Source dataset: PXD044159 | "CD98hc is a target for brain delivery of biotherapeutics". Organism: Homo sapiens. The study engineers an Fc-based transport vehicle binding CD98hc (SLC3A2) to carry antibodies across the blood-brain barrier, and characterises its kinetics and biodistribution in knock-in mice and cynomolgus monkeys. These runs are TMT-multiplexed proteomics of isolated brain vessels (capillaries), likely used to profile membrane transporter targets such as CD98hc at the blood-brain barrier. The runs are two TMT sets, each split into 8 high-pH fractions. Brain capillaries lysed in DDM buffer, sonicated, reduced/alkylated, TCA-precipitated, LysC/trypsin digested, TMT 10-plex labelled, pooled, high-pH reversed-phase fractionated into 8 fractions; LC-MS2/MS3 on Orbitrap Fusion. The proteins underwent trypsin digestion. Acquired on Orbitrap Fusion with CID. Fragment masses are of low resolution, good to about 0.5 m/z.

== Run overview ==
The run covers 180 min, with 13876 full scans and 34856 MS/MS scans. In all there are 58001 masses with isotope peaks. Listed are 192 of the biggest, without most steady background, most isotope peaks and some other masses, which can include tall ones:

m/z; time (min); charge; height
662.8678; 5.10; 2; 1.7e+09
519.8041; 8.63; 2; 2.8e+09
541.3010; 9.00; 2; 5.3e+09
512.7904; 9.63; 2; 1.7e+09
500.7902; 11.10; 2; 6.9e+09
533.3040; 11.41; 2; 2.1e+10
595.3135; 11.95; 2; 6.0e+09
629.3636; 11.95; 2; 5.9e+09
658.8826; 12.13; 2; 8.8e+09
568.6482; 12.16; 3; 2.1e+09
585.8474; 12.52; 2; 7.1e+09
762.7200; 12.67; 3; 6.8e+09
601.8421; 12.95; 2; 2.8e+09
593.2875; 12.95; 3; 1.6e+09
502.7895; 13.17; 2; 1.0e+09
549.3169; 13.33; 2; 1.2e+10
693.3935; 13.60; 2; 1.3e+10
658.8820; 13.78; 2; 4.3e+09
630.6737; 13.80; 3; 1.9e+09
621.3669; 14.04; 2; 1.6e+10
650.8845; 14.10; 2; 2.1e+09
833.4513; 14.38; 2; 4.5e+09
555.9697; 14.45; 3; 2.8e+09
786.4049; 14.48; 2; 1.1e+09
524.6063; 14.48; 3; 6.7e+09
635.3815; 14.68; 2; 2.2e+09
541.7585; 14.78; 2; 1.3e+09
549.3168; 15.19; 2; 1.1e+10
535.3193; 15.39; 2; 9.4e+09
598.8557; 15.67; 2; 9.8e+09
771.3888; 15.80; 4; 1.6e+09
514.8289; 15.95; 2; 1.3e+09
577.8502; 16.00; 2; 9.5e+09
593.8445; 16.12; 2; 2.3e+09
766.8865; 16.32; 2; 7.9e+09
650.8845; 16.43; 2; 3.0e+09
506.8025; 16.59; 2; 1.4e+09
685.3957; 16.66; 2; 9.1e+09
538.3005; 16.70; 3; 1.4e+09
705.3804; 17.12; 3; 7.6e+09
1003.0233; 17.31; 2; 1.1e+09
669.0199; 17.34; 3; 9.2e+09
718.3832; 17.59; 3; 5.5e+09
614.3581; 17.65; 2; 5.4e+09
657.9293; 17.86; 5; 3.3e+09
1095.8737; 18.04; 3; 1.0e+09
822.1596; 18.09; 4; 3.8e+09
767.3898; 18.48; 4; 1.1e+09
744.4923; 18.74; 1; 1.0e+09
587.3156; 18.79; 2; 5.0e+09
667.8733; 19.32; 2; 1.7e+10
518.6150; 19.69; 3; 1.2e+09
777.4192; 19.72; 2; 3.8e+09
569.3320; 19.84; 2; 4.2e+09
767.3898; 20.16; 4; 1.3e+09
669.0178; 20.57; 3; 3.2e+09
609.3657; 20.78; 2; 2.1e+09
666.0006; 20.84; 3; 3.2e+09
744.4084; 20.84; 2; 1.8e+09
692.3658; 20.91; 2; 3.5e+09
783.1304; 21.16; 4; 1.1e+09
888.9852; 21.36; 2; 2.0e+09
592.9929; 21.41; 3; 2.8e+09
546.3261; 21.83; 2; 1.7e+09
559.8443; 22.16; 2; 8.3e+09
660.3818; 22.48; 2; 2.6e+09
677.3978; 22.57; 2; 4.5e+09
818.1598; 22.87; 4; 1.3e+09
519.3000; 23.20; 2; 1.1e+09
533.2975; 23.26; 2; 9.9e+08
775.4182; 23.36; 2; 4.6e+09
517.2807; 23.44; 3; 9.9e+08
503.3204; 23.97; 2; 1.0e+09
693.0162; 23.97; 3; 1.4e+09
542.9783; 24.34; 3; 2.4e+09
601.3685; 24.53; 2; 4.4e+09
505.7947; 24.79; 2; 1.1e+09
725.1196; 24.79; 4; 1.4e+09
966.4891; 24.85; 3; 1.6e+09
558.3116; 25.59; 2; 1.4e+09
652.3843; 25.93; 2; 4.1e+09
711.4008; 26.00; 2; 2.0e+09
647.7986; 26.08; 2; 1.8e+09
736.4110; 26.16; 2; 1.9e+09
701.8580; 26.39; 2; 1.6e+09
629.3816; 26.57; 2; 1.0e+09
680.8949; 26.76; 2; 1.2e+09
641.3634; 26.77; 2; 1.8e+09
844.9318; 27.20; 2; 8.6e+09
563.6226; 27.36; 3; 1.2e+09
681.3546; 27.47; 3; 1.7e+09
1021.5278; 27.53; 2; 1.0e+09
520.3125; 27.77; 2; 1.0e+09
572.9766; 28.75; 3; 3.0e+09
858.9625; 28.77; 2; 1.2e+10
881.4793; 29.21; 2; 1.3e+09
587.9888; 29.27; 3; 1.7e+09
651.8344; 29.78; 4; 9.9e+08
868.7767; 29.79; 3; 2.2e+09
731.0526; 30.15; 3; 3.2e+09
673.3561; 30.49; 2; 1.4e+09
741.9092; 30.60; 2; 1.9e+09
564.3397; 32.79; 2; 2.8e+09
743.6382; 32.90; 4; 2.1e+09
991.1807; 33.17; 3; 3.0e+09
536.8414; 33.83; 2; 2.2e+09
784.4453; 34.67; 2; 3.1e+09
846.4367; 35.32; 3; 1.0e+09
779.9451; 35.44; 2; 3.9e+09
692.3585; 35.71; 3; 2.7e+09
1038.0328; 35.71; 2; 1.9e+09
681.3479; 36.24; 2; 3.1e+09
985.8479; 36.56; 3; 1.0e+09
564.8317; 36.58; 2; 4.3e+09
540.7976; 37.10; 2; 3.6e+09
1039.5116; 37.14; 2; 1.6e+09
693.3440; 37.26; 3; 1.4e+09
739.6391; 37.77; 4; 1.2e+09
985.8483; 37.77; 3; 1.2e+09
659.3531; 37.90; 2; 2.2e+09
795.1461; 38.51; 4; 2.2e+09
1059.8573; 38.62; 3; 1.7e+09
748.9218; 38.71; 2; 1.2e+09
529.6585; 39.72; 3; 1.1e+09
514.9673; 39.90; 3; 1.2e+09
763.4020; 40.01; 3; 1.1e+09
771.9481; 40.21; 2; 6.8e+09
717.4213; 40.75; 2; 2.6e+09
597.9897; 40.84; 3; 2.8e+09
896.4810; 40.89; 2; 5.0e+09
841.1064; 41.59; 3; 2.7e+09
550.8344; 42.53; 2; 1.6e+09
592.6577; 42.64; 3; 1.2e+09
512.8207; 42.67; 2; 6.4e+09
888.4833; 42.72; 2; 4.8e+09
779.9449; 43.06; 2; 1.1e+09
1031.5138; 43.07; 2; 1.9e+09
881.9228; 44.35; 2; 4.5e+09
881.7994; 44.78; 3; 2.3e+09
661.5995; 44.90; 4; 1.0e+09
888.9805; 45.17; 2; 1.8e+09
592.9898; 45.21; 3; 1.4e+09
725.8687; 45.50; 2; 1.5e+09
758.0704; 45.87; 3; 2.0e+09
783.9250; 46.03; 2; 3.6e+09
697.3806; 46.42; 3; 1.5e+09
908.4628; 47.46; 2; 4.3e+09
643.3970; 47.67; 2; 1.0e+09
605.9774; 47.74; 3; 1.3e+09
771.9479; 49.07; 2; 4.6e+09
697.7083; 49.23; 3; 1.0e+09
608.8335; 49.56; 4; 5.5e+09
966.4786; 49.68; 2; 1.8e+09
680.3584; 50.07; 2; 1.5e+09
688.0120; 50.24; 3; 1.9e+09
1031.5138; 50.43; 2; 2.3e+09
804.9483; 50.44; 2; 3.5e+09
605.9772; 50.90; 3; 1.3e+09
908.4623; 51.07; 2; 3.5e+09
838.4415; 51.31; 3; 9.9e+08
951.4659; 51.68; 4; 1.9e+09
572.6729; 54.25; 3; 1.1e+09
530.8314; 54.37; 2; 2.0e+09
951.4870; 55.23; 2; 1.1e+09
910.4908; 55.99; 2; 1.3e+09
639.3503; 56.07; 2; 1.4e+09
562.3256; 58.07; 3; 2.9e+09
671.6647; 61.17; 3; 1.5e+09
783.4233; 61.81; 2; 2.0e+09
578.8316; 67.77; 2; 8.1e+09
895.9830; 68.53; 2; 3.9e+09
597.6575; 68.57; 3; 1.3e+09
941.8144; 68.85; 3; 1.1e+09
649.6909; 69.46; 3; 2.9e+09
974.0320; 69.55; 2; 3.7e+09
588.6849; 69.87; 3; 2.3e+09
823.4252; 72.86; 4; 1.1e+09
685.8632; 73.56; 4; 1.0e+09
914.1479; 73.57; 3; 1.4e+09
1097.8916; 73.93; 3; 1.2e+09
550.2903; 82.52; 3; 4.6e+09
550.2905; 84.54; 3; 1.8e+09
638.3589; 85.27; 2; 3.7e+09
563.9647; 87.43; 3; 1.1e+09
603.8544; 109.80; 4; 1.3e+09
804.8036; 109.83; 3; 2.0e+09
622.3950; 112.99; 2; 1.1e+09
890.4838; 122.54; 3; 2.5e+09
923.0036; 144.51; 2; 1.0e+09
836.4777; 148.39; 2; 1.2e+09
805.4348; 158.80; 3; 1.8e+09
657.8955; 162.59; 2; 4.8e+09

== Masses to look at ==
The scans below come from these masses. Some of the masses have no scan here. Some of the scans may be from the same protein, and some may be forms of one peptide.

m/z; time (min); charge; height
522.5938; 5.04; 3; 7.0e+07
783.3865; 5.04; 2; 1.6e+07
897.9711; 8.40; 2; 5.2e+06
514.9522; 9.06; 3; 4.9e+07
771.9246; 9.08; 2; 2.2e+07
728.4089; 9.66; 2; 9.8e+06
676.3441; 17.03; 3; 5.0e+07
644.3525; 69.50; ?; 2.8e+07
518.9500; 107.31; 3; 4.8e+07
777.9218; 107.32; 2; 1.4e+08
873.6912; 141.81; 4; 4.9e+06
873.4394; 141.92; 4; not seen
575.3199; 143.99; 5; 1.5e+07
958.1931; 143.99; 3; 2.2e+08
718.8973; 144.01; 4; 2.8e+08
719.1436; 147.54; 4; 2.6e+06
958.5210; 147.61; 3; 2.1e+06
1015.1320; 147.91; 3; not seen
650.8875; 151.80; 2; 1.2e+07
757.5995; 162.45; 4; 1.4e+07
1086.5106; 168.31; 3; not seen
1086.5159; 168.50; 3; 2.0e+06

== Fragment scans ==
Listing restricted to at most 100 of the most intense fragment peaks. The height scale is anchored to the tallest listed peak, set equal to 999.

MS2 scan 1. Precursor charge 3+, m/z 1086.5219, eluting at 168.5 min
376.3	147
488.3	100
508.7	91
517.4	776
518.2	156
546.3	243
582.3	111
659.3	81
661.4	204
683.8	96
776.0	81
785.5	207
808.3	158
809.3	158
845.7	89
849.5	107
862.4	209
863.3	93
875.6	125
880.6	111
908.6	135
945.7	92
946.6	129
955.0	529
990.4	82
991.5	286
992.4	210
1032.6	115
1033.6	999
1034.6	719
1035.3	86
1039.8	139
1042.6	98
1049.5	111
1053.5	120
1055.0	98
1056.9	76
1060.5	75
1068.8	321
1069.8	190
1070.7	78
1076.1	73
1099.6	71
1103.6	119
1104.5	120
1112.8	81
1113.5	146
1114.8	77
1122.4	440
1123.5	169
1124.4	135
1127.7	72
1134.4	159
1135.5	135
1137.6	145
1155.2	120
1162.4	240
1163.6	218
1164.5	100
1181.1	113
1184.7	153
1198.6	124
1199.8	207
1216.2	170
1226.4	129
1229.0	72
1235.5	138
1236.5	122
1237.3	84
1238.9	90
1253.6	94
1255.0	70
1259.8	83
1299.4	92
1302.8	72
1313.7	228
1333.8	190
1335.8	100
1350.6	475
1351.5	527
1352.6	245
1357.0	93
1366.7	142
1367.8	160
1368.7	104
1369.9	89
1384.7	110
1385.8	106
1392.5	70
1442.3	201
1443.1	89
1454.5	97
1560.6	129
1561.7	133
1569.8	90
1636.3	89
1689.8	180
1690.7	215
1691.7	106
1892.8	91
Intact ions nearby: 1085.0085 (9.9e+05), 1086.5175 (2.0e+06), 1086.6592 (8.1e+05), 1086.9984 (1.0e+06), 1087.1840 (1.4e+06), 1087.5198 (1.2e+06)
Best match: [TMT6plex]-NMNC[Carbamidomethyl]IEMGGNPLENSGFEPGAFDGLK[TMT6plex] picked at isotope +1
Confidence: speculative
Not ruled out: [TMT6plex]-NMNC[Carbamidomethyl]IEMGGN[Deamidated]PLENSGFEPGAFDGLK[TMT6plex] [speculative]; [TMT6plex]-NMNC[Carbamidomethyl]IEMGGNPLEN[Deamidated]SGFEPGAFDGLK[TMT6plex] [speculative]
Protein: Biglycan (BGN, P21810), if the peptide is right
Fragment assignments (best match): {"1033.6": "y8", "517.4": "y8++", "1034.6": "y8 iso1", "1350.6": "b10", "1122.4": "b7", "991.5": "b6", "546.3": "y3", "1690.7": "b13 iso1", "992.4": "b6 iso1", "862.4": "b5", "661.4": "y4", "1689.8": "b13", "1216.2": "b21-H2O++", "1123.5": "b7 iso1", "808.3": "y5", "376.3": "y1", "1366.7": "y11", "1039.8": "y18++", "1561.7": "b12 iso1", "1560.6": "b12", "1104.5": "b7-H2O", "1103.6": "b18-H2O++", "1384.7": "b24++", "863.3": "b5 iso1", "845.7": "b13++", "1112.8": "b18++", "1255.0": "y22++"}

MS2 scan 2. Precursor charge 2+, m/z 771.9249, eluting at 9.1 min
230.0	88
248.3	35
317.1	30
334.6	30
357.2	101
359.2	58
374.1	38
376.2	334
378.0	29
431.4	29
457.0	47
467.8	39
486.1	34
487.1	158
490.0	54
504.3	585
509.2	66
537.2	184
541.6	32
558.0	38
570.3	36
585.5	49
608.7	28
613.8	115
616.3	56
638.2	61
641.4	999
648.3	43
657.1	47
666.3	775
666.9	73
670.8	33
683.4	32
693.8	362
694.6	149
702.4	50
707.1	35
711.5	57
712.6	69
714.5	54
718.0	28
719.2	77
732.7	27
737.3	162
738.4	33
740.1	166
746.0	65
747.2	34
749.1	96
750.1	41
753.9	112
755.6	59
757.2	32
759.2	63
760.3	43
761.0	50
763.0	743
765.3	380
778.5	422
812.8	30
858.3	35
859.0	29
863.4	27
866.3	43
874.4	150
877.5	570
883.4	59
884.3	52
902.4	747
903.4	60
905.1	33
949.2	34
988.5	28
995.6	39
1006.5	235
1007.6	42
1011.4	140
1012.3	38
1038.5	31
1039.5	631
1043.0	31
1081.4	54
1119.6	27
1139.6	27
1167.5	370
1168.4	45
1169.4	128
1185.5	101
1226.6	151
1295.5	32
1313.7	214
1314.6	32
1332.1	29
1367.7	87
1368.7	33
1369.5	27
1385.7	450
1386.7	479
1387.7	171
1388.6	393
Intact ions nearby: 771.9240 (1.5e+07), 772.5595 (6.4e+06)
Best match: [TMT6plex]-SGYEVHHQK[TMT6plex]
Confidence: firm
Protein: Amyloid-beta precursor protein (APP, P05067)
Fragment assignments: {"641.4": "y3", "666.3": "b4", "902.4": "b6", "763.0": "precursor-H2O++", "1039.5": "b7", "504.3": "y2", "877.5": "y5", "778.5": "y4", "765.3": "b5", "1167.5": "b8", "376.2": "y1", "1006.5": "y6", "537.2": "b3", "737.3": "a5", "1226.6": "y8", "874.4": "a6", "1011.4": "a7", "1169.4": "y7", "613.8": "y8++", "509.2": "a3", "903.4": "b6 iso1", "359.2": "y1-NH3", "1168.4": "b8 iso1", "648.3": "b4-H2O", "1007.6": "y6 iso1", "317.1": "b1", "988.5": "y6-H2O", "1139.6": "a8"}

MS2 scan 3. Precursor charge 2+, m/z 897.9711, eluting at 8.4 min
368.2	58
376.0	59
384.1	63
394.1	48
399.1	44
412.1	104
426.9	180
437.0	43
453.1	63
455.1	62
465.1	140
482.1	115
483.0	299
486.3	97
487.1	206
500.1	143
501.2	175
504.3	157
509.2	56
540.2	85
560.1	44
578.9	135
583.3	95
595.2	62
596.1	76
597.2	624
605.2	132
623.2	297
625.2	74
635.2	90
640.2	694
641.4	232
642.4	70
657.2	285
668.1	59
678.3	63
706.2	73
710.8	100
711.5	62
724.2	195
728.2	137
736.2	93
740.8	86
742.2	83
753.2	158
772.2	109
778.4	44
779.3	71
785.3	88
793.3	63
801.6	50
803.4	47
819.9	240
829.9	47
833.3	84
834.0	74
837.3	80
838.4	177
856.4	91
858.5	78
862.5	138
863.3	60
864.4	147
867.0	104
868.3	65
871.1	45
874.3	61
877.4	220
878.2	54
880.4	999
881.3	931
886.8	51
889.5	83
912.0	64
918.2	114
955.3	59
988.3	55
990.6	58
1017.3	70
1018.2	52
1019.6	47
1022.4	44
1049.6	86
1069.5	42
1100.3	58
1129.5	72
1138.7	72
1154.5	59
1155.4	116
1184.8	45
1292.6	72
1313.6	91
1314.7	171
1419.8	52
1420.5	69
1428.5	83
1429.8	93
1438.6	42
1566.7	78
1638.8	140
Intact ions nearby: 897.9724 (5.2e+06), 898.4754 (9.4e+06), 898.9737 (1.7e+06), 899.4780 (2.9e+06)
Relative to scan 2, the neutral mass is about 252.09 Da heavier. Recurring here: that scan's y1, y2, y4 and y5. Moved by the same mass: that scan's b4 to 918.2 (b6 here), b5 to 1017.3 (b7 here), b6 to 1154.5 (b8 here).
Best match: [TMT6plex]-HDSGYEVHHQK[TMT6plex]
Confidence: good
Protein: Amyloid-beta precursor protein (APP, P05067)
Fragment assignments: {"623.2": "y3-H2O", "657.2": "y9++", "877.4": "y5", "504.3": "y2", "482.1": "b2", "918.2": "b6", "486.3": "y2-H2O", "1313.6": "y9", "1428.5": "y10", "1017.3": "b7", "376.0": "y1", "1154.5": "b8", "1018.2": "b7 iso1", "778.4": "y4"}

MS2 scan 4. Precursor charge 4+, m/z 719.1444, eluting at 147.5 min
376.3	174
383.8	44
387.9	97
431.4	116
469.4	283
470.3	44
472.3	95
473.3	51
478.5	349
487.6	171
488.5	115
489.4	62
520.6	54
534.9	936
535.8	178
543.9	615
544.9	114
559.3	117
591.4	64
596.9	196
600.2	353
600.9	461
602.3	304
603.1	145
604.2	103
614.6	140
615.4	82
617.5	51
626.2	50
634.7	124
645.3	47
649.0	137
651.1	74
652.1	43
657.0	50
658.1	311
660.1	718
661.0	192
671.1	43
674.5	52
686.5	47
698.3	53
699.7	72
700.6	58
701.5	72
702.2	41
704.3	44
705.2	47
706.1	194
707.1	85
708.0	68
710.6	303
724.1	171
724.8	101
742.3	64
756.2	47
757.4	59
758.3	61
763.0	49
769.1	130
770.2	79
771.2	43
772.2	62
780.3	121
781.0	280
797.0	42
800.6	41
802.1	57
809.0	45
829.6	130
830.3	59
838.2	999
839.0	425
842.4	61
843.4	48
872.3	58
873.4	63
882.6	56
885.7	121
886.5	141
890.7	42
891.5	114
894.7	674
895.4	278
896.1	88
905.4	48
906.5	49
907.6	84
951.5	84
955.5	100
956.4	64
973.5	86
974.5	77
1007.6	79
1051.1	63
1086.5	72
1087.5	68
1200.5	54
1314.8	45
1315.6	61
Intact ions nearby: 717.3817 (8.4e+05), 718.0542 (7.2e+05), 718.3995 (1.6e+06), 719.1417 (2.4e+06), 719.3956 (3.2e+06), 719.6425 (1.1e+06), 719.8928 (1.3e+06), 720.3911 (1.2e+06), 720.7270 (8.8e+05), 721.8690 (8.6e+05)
Best match: [TMT6plex]-EISPDTTLLDLQN[Deamidated]NDISELRK[TMT6plex]
Confidence: fair
Not ruled out: [TMT6plex]-EISPDTTLLDLQNN[Deamidated]DISELRK[TMT6plex] [speculative]; [TMT6plex]-EISPDTTLLDLQ[Deamidated]NNDISELRK[TMT6plex] [speculative]
The site of the modification is ambiguous.
Protein: Biglycan (BGN, P21810)
Fragment assignments (best match): {"838.2": "y12++", "660.1": "y9++", "894.7": "y13++", "543.9": "b8++", "658.1": "b10++", "602.3": "y8++", "596.9": "y13+++", "376.3": "y1", "724.1": "y10++", "649.0": "b10-H2O++", "634.7": "y14+++", "885.7": "y13-H2O++", "780.3": "y11++", "559.3": "b3", "431.4": "y5++", "955.5": "b7-H2O", "387.9": "y4++", "472.3": "b2", "973.5": "b7", "951.5": "y14++", "1086.5": "b8", "956.4": "b7-H2O iso1", "872.3": "b6", "645.3": "y3", "1314.8": "b10"}

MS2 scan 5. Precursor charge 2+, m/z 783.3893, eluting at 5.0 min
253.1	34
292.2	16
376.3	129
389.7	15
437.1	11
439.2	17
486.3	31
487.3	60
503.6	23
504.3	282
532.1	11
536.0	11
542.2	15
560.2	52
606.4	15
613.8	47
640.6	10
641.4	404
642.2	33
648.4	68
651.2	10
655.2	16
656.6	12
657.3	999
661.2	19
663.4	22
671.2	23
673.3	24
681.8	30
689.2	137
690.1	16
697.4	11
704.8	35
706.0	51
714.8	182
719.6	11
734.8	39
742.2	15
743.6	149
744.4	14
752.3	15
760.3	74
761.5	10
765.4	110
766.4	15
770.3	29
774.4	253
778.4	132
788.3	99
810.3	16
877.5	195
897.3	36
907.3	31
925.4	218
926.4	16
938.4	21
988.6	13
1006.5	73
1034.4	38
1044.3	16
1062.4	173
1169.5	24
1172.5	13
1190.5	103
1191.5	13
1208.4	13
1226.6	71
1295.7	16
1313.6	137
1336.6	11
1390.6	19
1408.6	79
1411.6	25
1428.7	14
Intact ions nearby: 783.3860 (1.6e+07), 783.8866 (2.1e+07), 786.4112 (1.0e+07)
Against scan 3, the neutral mass is about 229.16 Da lighter. Shared peaks include that scan's y1, y2, y4, y5, y9 and y9++. Shifted by that mass: scan 3's b2 to 253.1, b6 to 689.2, b7 to 788.3, b8 to 925.4.
Best match: HDSGYEVHHQK[TMT6plex]
Confidence: firm
Protein: Amyloid-beta precursor protein (APP, P05067)
Fragment assignments: {"657.3": "y9++", "641.4": "y3", "504.3": "y2", "774.4": "precursor-H2O++", "925.4": "b8", "877.5": "y5", "714.8": "y10++", "1062.4": "b9", "1313.6": "y9", "689.2": "b6", "778.4": "y4", "376.3": "y1", "1190.5": "b10", "788.3": "b7", "1006.5": "y6", "1226.6": "y8", "648.4": "y9-H2O++", "487.3": "y2-NH3", "560.2": "b5", "706.0": "y10-H2O++", "613.8": "y8++", "1034.4": "a9", "897.3": "a8", "253.1": "b2", "642.2": "y3 iso1", "486.3": "y2-H2O", "907.3": "b8-H2O", "770.3": "b7-H2O", "1411.6": "y10-NH3", "1169.5": "y7", "671.2": "b6-H2O", "926.4": "b8 iso1", "690.1": "b6 iso1", "1191.5": "b10 iso1"}

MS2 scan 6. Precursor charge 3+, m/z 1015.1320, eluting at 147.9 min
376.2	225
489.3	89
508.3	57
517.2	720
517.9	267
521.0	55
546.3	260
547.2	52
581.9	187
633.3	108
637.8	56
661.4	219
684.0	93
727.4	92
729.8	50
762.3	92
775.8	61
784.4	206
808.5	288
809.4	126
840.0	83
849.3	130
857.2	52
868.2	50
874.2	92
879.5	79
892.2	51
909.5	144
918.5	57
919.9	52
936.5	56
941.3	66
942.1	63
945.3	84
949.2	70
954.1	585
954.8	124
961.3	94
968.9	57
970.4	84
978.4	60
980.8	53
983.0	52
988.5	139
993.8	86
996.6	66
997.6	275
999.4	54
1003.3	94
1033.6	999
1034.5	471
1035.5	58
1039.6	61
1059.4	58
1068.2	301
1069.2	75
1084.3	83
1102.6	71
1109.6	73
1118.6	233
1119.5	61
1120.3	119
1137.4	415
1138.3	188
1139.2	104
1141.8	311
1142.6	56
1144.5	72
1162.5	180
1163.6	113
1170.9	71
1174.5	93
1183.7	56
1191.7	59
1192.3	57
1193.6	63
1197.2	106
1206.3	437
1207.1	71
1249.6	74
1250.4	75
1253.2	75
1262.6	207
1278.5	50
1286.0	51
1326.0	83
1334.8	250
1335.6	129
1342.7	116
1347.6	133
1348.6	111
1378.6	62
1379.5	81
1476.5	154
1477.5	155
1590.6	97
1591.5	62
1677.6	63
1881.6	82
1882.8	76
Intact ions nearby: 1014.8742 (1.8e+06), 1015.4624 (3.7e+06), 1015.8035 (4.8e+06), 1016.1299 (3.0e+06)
Best match: NMNC[Carbamidomethyl]IEM[Oxidation]GGNPLENSGFEPGAFDGLK[TMT6plex]
Confidence: firm
Protein: Biglycan (BGN, P21810)
Fragment assignments: {"1033.6": "y8", "517.2": "y8++", "954.1": "y16++", "1034.5": "y8 iso1", "1206.3": "y21++", "1137.4": "b10", "1141.8": "y20++", "1068.2": "y19++", "808.5": "y5", "546.3": "y3", "1334.8": "b25++", "1118.6": "b21++", "376.2": "y1", "661.4": "y4", "1262.6": "y22++", "784.4": "y13++", "1138.3": "b10 iso1", "581.9": "y9++", "1162.5": "y9", "1477.5": "b13 iso1", "1476.5": "b13", "1347.6": "b12", "849.3": "y14++", "809.4": "y5 iso1", "1120.3": "b10-NH3", "1342.7": "y23++", "1163.6": "y9 iso1", "1348.6": "b12 iso1", "633.3": "b5", "1197.2": "y21-H2O++", "1590.6": "b14", "684.0": "y11++", "762.3": "b6", "727.4": "y12++", "489.3": "y2", "1881.6": "b17", "879.5": "y6", "1882.8": "b17 iso1", "1249.6": "b23++", "1109.6": "b21-H2O++", "1144.5": "y9-H2O", "949.2": "b8-NH3", "941.3": "b17++", "1677.6": "b15", "1591.5": "b14 iso1", "1039.6": "y18++", "918.5": "y7-H2O", "936.5": "y7", "547.2": "y3 iso1", "892.2": "b7-NH3", "729.8": "b13-H2O++"}

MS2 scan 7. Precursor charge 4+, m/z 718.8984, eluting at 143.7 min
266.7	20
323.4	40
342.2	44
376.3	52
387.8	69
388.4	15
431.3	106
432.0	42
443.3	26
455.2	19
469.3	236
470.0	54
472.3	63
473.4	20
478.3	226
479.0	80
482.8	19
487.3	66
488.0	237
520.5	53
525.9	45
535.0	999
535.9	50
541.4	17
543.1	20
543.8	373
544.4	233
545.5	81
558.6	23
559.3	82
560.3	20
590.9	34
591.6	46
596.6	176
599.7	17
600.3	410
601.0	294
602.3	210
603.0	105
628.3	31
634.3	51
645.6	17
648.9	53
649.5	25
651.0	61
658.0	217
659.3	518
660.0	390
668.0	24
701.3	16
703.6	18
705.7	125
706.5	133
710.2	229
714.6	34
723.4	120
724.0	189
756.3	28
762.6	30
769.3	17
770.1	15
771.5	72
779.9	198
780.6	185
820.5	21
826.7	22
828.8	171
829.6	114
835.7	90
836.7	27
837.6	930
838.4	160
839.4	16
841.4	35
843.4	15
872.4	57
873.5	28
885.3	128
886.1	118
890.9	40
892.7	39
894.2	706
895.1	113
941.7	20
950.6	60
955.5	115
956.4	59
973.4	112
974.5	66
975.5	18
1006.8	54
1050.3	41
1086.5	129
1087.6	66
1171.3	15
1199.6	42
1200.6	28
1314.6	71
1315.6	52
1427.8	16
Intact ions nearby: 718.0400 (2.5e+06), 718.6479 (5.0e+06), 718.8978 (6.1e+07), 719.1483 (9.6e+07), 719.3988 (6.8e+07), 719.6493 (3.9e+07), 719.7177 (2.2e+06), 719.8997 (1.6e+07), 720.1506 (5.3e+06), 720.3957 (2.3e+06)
Best match: [TMT6plex]-EISPDTTLLDLQNNDISELRK[TMT6plex]
Confidence: firm
Protein: Biglycan (BGN, P21810)
Fragment assignments: {"837.6": "y12++", "894.2": "y13++", "659.3": "y9++", "600.3": "b9++", "543.8": "b8++", "488.0": "y6++", "658.0": "b10++", "602.3": "y8++", "779.9": "y11++", "596.6": "y13+++", "1086.5": "b8", "705.7": "b11-H2O++", "723.4": "y10++", "955.5": "b7-H2O", "973.4": "b7", "431.3": "y5++", "835.7": "b13++", "559.3": "b3", "1314.6": "b10", "387.8": "y4++", "1087.6": "b8 iso1", "472.3": "b2", "956.4": "b7-H2O iso1", "872.4": "b6", "1006.8": "b16++", "376.3": "y1", "1315.6": "b10 iso1", "1199.6": "b9", "323.4": "y3++", "892.7": "b14++", "873.5": "b6 iso1", "1200.6": "b9 iso1", "266.7": "y2++", "473.4": "b2 iso1", "560.3": "b3 iso1"}

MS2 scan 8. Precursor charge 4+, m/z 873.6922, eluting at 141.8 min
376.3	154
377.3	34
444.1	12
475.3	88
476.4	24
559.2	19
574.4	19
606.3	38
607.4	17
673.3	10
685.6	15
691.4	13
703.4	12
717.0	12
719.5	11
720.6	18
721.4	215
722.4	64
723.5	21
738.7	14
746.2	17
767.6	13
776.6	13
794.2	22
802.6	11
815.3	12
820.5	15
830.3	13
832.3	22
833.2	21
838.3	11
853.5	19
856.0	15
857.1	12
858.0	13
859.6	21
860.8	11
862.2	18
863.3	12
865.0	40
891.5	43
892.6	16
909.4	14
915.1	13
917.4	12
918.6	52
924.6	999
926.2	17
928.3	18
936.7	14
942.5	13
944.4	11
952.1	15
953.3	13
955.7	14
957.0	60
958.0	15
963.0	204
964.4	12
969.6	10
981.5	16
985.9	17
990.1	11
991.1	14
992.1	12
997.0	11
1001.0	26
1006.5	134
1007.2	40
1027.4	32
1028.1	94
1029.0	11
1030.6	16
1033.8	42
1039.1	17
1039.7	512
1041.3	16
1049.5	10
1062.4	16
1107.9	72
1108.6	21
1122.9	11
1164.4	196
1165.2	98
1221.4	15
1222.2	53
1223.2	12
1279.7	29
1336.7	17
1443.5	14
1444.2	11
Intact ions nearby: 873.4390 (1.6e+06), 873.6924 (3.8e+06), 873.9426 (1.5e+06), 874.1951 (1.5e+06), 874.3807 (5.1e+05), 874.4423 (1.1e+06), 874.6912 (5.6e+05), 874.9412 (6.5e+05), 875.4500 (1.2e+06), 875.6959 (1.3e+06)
Best match: [TMT6plex]-GADINYANVDGLTALHQAC[Carbamidomethyl]IDDNVDMVK[TMT6plex] picked at isotope +1
Confidence: fair
Protein: Protein phosphatase 1 regulatory subunit 12A (PPP1R12A, O14974), if the peptide is right
Fragment assignments: {"721.4": "y4", "1164.4": "b20++ or y8", "376.3": "y1", "475.3": "y2", "722.4": "y4 iso1", "606.3": "y3", "377.3": "y1 iso1", "1027.4": "b18++", "476.4": "y2 iso1", "859.6": "b15++", "607.4": "y3 iso1"}

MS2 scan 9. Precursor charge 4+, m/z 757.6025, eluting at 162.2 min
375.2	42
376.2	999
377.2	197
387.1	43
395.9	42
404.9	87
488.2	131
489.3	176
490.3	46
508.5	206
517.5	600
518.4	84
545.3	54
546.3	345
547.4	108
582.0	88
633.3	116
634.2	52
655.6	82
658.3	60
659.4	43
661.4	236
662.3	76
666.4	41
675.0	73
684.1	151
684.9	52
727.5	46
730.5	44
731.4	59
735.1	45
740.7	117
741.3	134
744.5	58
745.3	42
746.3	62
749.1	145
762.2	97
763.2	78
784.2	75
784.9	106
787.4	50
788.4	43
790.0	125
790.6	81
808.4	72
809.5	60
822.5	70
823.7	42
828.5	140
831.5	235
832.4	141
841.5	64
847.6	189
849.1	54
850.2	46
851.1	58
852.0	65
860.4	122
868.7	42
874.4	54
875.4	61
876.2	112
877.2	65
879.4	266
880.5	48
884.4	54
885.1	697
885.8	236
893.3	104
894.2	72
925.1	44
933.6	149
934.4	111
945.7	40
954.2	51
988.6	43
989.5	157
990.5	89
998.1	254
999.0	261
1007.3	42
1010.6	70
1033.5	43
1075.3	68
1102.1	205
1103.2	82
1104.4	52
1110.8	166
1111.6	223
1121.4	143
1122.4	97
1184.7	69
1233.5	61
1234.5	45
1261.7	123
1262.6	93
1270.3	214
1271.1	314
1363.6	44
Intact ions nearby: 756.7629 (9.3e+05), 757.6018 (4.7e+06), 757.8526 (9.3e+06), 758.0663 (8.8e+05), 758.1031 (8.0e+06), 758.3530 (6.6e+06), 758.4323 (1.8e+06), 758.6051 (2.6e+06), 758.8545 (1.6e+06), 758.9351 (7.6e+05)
Against scan 6, this peptide measures about 15.99 Da lighter. The peaks in common include scan 6's y3, y4, y5, y6, y8, y8++, y9++ and y14++. Shifted by that mass, divided by the ion's charge: that scan's b10 to 1121.4, b17++ to 933.6.
Best match: NMNC[Carbamidomethyl]IEMGGNPLENSGFEPGAFDGLK[TMT6plex]
Confidence: firm
Protein: Biglycan (BGN, P21810)
Fragment assignments: {"376.2": "y1", "517.5": "y8++", "546.3": "y3", "879.4": "y6", "998.1": "b18++", "661.4": "y4", "831.5": "b15++", "377.2": "y1 iso1", "489.3": "y2", "933.6": "b17++", "1121.4": "b10", "633.3": "b5", "876.2": "b7-NH3", "547.4": "y3 iso1", "893.3": "b7", "762.2": "b6", "1122.4": "b10 iso1", "582.0": "y9++", "404.9": "y5++", "662.3": "y4 iso1", "894.2": "b7 iso1", "808.4": "y5", "877.2": "b7-NH3 iso1", "849.1": "y14++", "634.2": "b5 iso1", "880.5": "y6 iso1", "490.3": "y2 iso1", "1033.5": "y8", "1007.3": "b9"}

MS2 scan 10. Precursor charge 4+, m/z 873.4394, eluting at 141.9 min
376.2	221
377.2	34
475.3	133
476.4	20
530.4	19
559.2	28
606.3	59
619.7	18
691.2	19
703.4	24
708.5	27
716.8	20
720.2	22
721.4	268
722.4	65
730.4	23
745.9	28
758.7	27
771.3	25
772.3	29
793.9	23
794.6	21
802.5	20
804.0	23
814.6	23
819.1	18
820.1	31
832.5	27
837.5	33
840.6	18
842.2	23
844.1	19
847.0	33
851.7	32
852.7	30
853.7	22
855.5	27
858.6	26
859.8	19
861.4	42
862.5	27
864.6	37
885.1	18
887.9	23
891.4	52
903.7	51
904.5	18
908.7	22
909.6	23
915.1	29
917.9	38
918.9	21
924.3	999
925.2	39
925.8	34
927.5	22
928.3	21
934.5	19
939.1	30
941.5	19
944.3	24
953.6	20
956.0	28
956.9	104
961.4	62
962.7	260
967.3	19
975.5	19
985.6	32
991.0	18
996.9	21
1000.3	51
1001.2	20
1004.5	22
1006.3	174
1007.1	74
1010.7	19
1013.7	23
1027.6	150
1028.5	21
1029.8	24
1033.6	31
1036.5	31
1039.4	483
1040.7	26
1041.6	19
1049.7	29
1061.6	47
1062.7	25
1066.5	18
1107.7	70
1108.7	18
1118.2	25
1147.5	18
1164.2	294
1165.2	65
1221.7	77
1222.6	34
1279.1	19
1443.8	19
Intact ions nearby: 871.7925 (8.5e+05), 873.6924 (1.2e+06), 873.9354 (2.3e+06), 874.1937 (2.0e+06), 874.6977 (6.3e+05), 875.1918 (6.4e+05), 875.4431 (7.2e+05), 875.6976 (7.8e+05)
Best match: [TMT6plex]-GADINYANVDGLTALHQAC[Carbamidomethyl]IDDNVDMVK[TMT6plex]
Confidence: firm
Protein: Protein phosphatase 1 regulatory subunit 12A (PPP1R12A, O14974)
Fragment assignments: {"924.3": "b24+++", "1164.2": "b20++", "721.4": "y4", "376.2": "y1", "1027.6": "b18++", "475.3": "y2", "722.4": "y4 iso1", "606.3": "y3", "377.2": "y1 iso1", "476.4": "y2 iso1"}

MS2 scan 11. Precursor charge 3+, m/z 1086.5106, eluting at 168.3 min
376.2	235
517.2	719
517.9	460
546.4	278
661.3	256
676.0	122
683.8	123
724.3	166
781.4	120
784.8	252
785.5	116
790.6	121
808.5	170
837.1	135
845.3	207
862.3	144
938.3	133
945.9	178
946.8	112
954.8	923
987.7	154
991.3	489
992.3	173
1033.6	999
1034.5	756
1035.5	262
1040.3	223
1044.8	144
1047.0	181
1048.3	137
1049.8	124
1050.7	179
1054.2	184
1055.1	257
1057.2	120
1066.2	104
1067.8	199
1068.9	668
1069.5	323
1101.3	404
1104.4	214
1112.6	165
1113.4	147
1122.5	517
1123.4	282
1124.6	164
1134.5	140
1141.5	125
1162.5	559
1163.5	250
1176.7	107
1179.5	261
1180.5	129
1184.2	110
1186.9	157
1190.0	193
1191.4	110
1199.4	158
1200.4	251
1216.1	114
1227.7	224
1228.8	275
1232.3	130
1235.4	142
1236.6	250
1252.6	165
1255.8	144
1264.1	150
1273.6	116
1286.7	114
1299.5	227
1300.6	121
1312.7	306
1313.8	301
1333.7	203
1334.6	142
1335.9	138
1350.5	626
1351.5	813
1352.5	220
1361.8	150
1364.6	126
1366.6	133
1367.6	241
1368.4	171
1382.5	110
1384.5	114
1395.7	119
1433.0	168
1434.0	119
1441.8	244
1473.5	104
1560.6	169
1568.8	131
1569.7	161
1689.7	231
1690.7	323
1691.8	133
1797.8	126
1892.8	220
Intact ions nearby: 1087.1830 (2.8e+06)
Against scan 9, the neutral mass is about 230.13 Da heavier. Recurring here: that scan's y1, y3, y4, y5, y8 and y8++. Moved by the same mass, divided by the ion's charge: scan 9's b17++ to 1048.3.
Best match: [TMT6plex]-NMNC[Carbamidomethyl]IEMGGNPLEN[Deamidated]SGFEPGAFDGLK[TMT6plex]
Confidence: fair
Protein: Biglycan (BGN, P21810), if the peptide is right
Fragment assignments: {"1033.6": "y8", "954.8": "y16++", "1034.5": "y8 iso1", "517.2": "y8++", "1068.9": "y19++", "1350.5": "b10", "1162.5": "y9", "1122.5": "b7", "991.3": "b6", "1123.4": "b7 iso1", "546.4": "y3", "1179.5": "b8", "661.3": "y4", "784.8": "y13++", "1236.6": "b9", "1163.5": "y9 iso1", "1441.8": "b25++", "376.2": "y1", "1689.7": "b13", "1040.3": "y18++", "845.3": "b13++ or b5-NH3", "992.3": "b6 iso1", "808.5": "y5", "1560.6": "b12", "862.3": "b5", "1134.5": "y20++", "1048.3": "b17++", "1366.6": "y11", "1568.8": "y13", "1180.5": "b8 iso1", "683.8": "y11++"}

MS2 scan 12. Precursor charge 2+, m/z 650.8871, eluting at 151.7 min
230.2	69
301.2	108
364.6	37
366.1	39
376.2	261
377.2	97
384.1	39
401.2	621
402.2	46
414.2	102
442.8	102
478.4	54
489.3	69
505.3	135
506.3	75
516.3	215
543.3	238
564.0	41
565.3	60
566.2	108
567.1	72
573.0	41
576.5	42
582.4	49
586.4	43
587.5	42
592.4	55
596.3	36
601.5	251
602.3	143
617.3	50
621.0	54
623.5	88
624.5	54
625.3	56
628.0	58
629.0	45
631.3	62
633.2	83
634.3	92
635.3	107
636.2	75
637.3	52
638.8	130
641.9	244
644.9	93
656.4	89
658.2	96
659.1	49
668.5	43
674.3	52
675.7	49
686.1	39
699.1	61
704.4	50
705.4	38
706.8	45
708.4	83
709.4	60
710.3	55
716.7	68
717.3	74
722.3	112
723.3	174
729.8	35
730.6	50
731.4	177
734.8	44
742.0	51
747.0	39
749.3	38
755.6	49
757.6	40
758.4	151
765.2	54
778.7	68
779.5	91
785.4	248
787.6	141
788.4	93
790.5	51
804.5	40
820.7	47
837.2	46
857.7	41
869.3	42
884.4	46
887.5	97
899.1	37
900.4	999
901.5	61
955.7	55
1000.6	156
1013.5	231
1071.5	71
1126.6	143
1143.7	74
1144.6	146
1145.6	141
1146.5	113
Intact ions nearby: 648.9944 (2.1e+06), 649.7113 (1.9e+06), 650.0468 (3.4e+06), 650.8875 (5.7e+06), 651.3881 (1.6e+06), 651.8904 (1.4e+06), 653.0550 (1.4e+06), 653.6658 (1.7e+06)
Best match: [TMT6plex]-AIELEDLLR
Confidence: firm
Protein: Biglycan (BGN, P21810)
Fragment assignments: {"900.4": "b6", "401.2": "y3", "785.4": "b5", "641.9": "precursor-H2O++", "543.3": "b3", "1013.5": "b7", "516.3": "y4", "1000.6": "y8", "758.4": "y6", "1126.6": "b8", "301.2": "b1", "414.2": "b2", "887.5": "y7", "656.4": "b4", "901.5": "b6 iso1", "402.2": "y3 iso1", "869.3": "y7-H2O"}

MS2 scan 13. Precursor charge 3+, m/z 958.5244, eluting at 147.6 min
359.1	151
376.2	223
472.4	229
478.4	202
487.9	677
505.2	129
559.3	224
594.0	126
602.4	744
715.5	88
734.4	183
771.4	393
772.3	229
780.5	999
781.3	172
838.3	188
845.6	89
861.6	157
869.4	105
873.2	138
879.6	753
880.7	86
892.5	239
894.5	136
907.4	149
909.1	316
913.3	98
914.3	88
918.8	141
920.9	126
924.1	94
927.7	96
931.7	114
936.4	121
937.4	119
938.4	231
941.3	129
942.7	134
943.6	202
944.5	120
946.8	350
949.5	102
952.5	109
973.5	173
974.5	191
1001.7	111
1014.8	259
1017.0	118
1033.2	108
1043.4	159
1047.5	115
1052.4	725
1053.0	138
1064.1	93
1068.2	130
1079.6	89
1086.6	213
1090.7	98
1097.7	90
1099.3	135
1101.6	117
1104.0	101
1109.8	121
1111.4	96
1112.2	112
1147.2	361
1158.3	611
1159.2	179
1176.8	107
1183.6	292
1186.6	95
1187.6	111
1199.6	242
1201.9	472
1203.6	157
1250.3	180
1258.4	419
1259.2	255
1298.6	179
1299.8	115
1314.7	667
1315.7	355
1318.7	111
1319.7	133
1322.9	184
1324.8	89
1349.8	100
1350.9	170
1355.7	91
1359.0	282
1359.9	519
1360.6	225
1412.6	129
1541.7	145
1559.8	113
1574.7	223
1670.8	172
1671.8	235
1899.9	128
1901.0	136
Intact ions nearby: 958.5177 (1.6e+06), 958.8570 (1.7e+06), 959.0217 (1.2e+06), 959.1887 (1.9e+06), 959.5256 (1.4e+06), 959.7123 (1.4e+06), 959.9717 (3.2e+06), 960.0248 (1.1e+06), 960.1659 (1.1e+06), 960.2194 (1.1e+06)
Compared with scan 7, this peptide measures about 0.99 Da heavier. Shared peaks include scan 7's b7, b8, b9, b10, y1, y6++, y8++ and y13++.
Best match: [TMT6plex]-EISPDTTLLDLQN[Deamidated]NDISELRK[TMT6plex]
Confidence: good
Protein: Biglycan (BGN, P21810)
Fragment assignments: {"780.5": "y11++", "602.4": "y8++", "1052.4": "y16++", "487.9": "y6++", "1314.7": "b10", "1158.3": "y18++", "1201.9": "y19++", "1258.4": "y20++", "771.4": "b5", "1315.7": "b10 iso1", "1199.6": "b9", "472.4": "b2", "772.3": "b5 iso1", "559.3": "b3", "376.2": "y1", "1086.6": "b8", "974.5": "y6", "838.3": "y12++", "973.5": "b7", "1670.8": "b13", "1203.6": "y8", "861.6": "y5", "359.1": "b1", "894.5": "y13++", "1899.9": "b15", "1109.8": "y17++", "1559.8": "y11", "1001.7": "y15++", "1318.7": "y9"}

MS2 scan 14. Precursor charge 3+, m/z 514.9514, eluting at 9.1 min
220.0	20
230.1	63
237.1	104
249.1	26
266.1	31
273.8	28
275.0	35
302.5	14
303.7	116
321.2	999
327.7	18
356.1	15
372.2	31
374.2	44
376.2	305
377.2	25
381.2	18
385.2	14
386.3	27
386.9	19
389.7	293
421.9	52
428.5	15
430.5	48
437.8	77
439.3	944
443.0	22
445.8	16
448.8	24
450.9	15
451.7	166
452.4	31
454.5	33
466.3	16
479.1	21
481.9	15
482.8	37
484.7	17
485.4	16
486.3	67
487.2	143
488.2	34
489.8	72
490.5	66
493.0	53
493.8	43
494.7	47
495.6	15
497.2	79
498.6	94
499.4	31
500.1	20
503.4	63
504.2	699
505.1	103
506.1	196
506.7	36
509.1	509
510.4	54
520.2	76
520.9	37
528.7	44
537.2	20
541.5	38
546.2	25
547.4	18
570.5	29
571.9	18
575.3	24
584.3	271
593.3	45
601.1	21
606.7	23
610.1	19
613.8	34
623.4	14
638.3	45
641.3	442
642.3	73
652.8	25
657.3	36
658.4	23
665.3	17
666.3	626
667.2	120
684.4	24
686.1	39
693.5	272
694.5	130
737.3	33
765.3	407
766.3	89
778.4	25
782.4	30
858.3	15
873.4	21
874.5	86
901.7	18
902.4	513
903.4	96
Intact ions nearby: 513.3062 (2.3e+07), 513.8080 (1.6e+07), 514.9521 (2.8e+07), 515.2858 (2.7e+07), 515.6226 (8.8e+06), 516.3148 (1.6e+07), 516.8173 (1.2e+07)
The same neutral mass as scan 2, at another charge and at about the same time. Shared peaks include that scan's b4, b5, b6, y1, y2, y3, y4 and y8++.
Best match: [TMT6plex]-SGYEVHHQK[TMT6plex]
Confidence: firm
Protein: Amyloid-beta precursor protein (APP, P05067)
Fragment assignments: {"321.2": "y3++", "439.3": "y5++", "504.2": "y2", "666.3": "b4", "902.4": "b6", "641.3": "y3", "765.3": "b5", "376.2": "y1", "389.7": "y4++", "584.3": "b8++", "451.7": "b6++", "487.2": "y2-NH3", "667.2": "b4 iso1", "505.1": "y2 iso1", "903.4": "b6 iso1", "766.3": "b5 iso1", "642.3": "y3 iso1", "486.3": "y2-H2O", "488.2": "y2-NH3 iso1", "613.8": "y8++", "377.2": "y1 iso1", "778.4": "y4", "537.2": "b3"}

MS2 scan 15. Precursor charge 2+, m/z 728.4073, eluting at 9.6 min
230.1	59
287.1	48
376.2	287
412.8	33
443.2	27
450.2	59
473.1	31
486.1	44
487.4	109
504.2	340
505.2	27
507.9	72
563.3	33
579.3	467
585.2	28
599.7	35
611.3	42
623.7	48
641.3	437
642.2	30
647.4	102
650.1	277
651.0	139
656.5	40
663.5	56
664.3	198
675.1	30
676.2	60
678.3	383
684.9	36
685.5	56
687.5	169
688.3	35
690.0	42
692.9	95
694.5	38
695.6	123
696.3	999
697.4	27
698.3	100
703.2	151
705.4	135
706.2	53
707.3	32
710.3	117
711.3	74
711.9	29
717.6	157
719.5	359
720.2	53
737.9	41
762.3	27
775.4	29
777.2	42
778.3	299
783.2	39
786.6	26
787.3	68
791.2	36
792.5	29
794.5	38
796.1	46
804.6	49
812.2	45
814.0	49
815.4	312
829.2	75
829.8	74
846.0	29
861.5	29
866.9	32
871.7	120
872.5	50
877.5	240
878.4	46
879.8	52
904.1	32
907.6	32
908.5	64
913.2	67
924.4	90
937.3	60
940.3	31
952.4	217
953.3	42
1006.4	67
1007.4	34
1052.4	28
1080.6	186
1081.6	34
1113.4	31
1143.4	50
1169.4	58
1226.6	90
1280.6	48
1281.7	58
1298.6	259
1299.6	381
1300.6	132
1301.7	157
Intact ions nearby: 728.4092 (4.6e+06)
Compared with scan 14, the neutral mass is about 87.03 Da lighter. Recurring here: scan 14's y1, y2, y3 and y4. Moved by the same mass: scan 14's b3 to 450.2 (b2 here), b4 to 579.3 (b3 here), b5 to 678.3 (b4 here), b6 to 815.4 (b5 here).
Best match: [TMT6plex]-GYEVHHQK[TMT6plex]
Confidence: firm
Protein: Amyloid-beta precursor protein (APP, P05067)
Fragment assignments: {"579.3": "b3", "641.3": "y3", "678.3": "b4", "719.5": "precursor-H2O++", "504.2": "y2", "815.4": "b5", "778.3": "y4", "376.2": "y1", "877.5": "y5", "952.4": "b6", "1080.6": "b7", "924.4": "a6", "787.3": "a5", "1006.4": "y6", "450.2": "b2", "287.1": "b1", "878.4": "y5 iso1", "953.3": "b6 iso1", "1081.6": "b7 iso1", "1007.4": "y6 iso1", "642.2": "y3 iso1", "505.2": "y2 iso1"}

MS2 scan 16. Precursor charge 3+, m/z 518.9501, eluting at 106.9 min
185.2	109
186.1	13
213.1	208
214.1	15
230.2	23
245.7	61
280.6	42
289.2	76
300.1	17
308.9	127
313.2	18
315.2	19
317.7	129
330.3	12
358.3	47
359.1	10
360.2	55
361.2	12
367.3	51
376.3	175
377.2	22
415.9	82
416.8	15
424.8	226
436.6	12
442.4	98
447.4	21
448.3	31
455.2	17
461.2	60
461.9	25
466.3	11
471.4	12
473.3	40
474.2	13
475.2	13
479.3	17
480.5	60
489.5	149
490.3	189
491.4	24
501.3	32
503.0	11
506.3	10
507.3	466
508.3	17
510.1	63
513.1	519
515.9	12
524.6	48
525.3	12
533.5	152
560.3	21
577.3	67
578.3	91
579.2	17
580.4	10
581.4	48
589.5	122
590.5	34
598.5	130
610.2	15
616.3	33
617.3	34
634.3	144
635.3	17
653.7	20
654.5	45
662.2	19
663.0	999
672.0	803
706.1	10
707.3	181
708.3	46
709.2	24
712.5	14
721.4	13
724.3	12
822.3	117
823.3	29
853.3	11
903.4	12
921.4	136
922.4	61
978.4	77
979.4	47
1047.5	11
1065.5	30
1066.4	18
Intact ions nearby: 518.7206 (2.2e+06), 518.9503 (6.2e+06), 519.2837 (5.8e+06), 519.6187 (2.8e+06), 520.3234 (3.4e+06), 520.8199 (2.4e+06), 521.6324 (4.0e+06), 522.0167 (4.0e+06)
Best match: LVFFAEDVGSNK[TMT6plex]
Confidence: firm
Protein: Amyloid-beta precursor protein (APP, P05067)
Fragment assignments: {"663.0": "y10-H2O++", "672.0": "y10++", "513.1": "precursor-H2O+++", "507.3": "b4", "424.8": "y6++", "213.1": "b2", "490.3": "y2", "707.3": "b6", "376.3": "y1", "533.5": "b10++", "489.5": "y7++", "634.3": "y4", "921.4": "b8", "598.5": "y9++", "317.7": "y4++", "589.5": "y9-H2O++", "822.3": "b7", "185.2": "a2", "578.3": "b5", "978.4": "b9", "289.2": "y3++", "577.3": "y3", "245.7": "y2++", "922.4": "b8 iso1", "461.2": "b8++", "360.2": "b3", "367.3": "y5++", "581.4": "b11-H2O++", "979.4": "b9 iso1", "708.3": "b6 iso1", "473.3": "y2-NH3", "617.3": "y4-NH3", "616.3": "y4-H2O", "1065.5": "b10", "823.3": "b7 iso1", "491.4": "y2 iso1", "377.2": "y1 iso1", "1066.4": "b10 iso1", "579.2": "b5 iso1", "635.3": "y4 iso1", "508.3": "b4 iso1", "474.2": "y2-NH3 iso1", "361.2": "b3 iso1"}

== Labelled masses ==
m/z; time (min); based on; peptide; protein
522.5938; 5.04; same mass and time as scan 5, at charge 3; HDSGYEVHHQK[TMT6plex]; APP
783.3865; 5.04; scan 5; HDSGYEVHHQK[TMT6plex]; APP
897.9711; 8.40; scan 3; [TMT6plex]-HDSGYEVHHQK[TMT6plex]; APP
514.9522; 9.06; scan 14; [TMT6plex]-SGYEVHHQK[TMT6plex]; APP
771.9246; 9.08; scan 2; [TMT6plex]-SGYEVHHQK[TMT6plex]; APP
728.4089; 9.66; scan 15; [TMT6plex]-GYEVHHQK[TMT6plex]; APP
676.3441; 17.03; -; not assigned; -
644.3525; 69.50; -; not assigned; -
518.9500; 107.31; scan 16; LVFFAEDVGSNK[TMT6plex]; APP
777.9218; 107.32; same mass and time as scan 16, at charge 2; LVFFAEDVGSNK[TMT6plex]; APP
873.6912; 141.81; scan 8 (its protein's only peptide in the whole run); [TMT6plex]-GADINYANVDGLTALHQAC[Carbamidomethyl]IDDNVDMVK[TMT6plex] picked at isotope +1 (uncertain); PPP1R12A, if the peptide is right (rests on one peptide)
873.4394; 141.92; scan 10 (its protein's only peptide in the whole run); [TMT6plex]-GADINYANVDGLTALHQAC[Carbamidomethyl]IDDNVDMVK[TMT6plex]; PPP1R12A (rests on one peptide)
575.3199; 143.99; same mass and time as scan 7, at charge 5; [TMT6plex]-EISPDTTLLDLQNNDISELRK[TMT6plex]; BGN
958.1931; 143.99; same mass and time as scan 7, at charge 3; [TMT6plex]-EISPDTTLLDLQNNDISELRK[TMT6plex]; BGN
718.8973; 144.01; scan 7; [TMT6plex]-EISPDTTLLDLQNNDISELRK[TMT6plex]; BGN
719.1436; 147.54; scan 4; [TMT6plex]-EISPDTTLLDLQN[Deamidated]NDISELRK[TMT6plex] (site uncertain); BGN
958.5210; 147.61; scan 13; [TMT6plex]-EISPDTTLLDLQN[Deamidated]NDISELRK[TMT6plex]; BGN
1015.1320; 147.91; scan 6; NMNC[Carbamidomethyl]IEM[Oxidation]GGNPLENSGFEPGAFDGLK[TMT6plex]; BGN
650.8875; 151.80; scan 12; [TMT6plex]-AIELEDLLR; BGN
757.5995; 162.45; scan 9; NMNC[Carbamidomethyl]IEMGGNPLENSGFEPGAFDGLK[TMT6plex]; BGN
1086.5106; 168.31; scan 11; [TMT6plex]-NMNC[Carbamidomethyl]IEMGGNPLEN[Deamidated]SGFEPGAFDGLK[TMT6plex] (uncertain); BGN, if the peptide is right
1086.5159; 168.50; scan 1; [TMT6plex]-NMNC[Carbamidomethyl]IEMGGNPLENSGFEPGAFDGLK[TMT6plex] picked at isotope +1 (only a guess); BGN, if the peptide is right

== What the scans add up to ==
- Scans 2, 3, 5, 14, 15 and 16: 4 peptides of Amyloid-beta precursor protein (APP, P05067). These scans cover residues 677-699 of its 770 residues.
- Scans 4, 6, 7, 9, 12 and 13: 3 peptides of Biglycan (BGN, P21810). These scans cover residues 87-107, 184-209 and 243-251 of its 368 residues. Scans 1 and 11 may belong here too.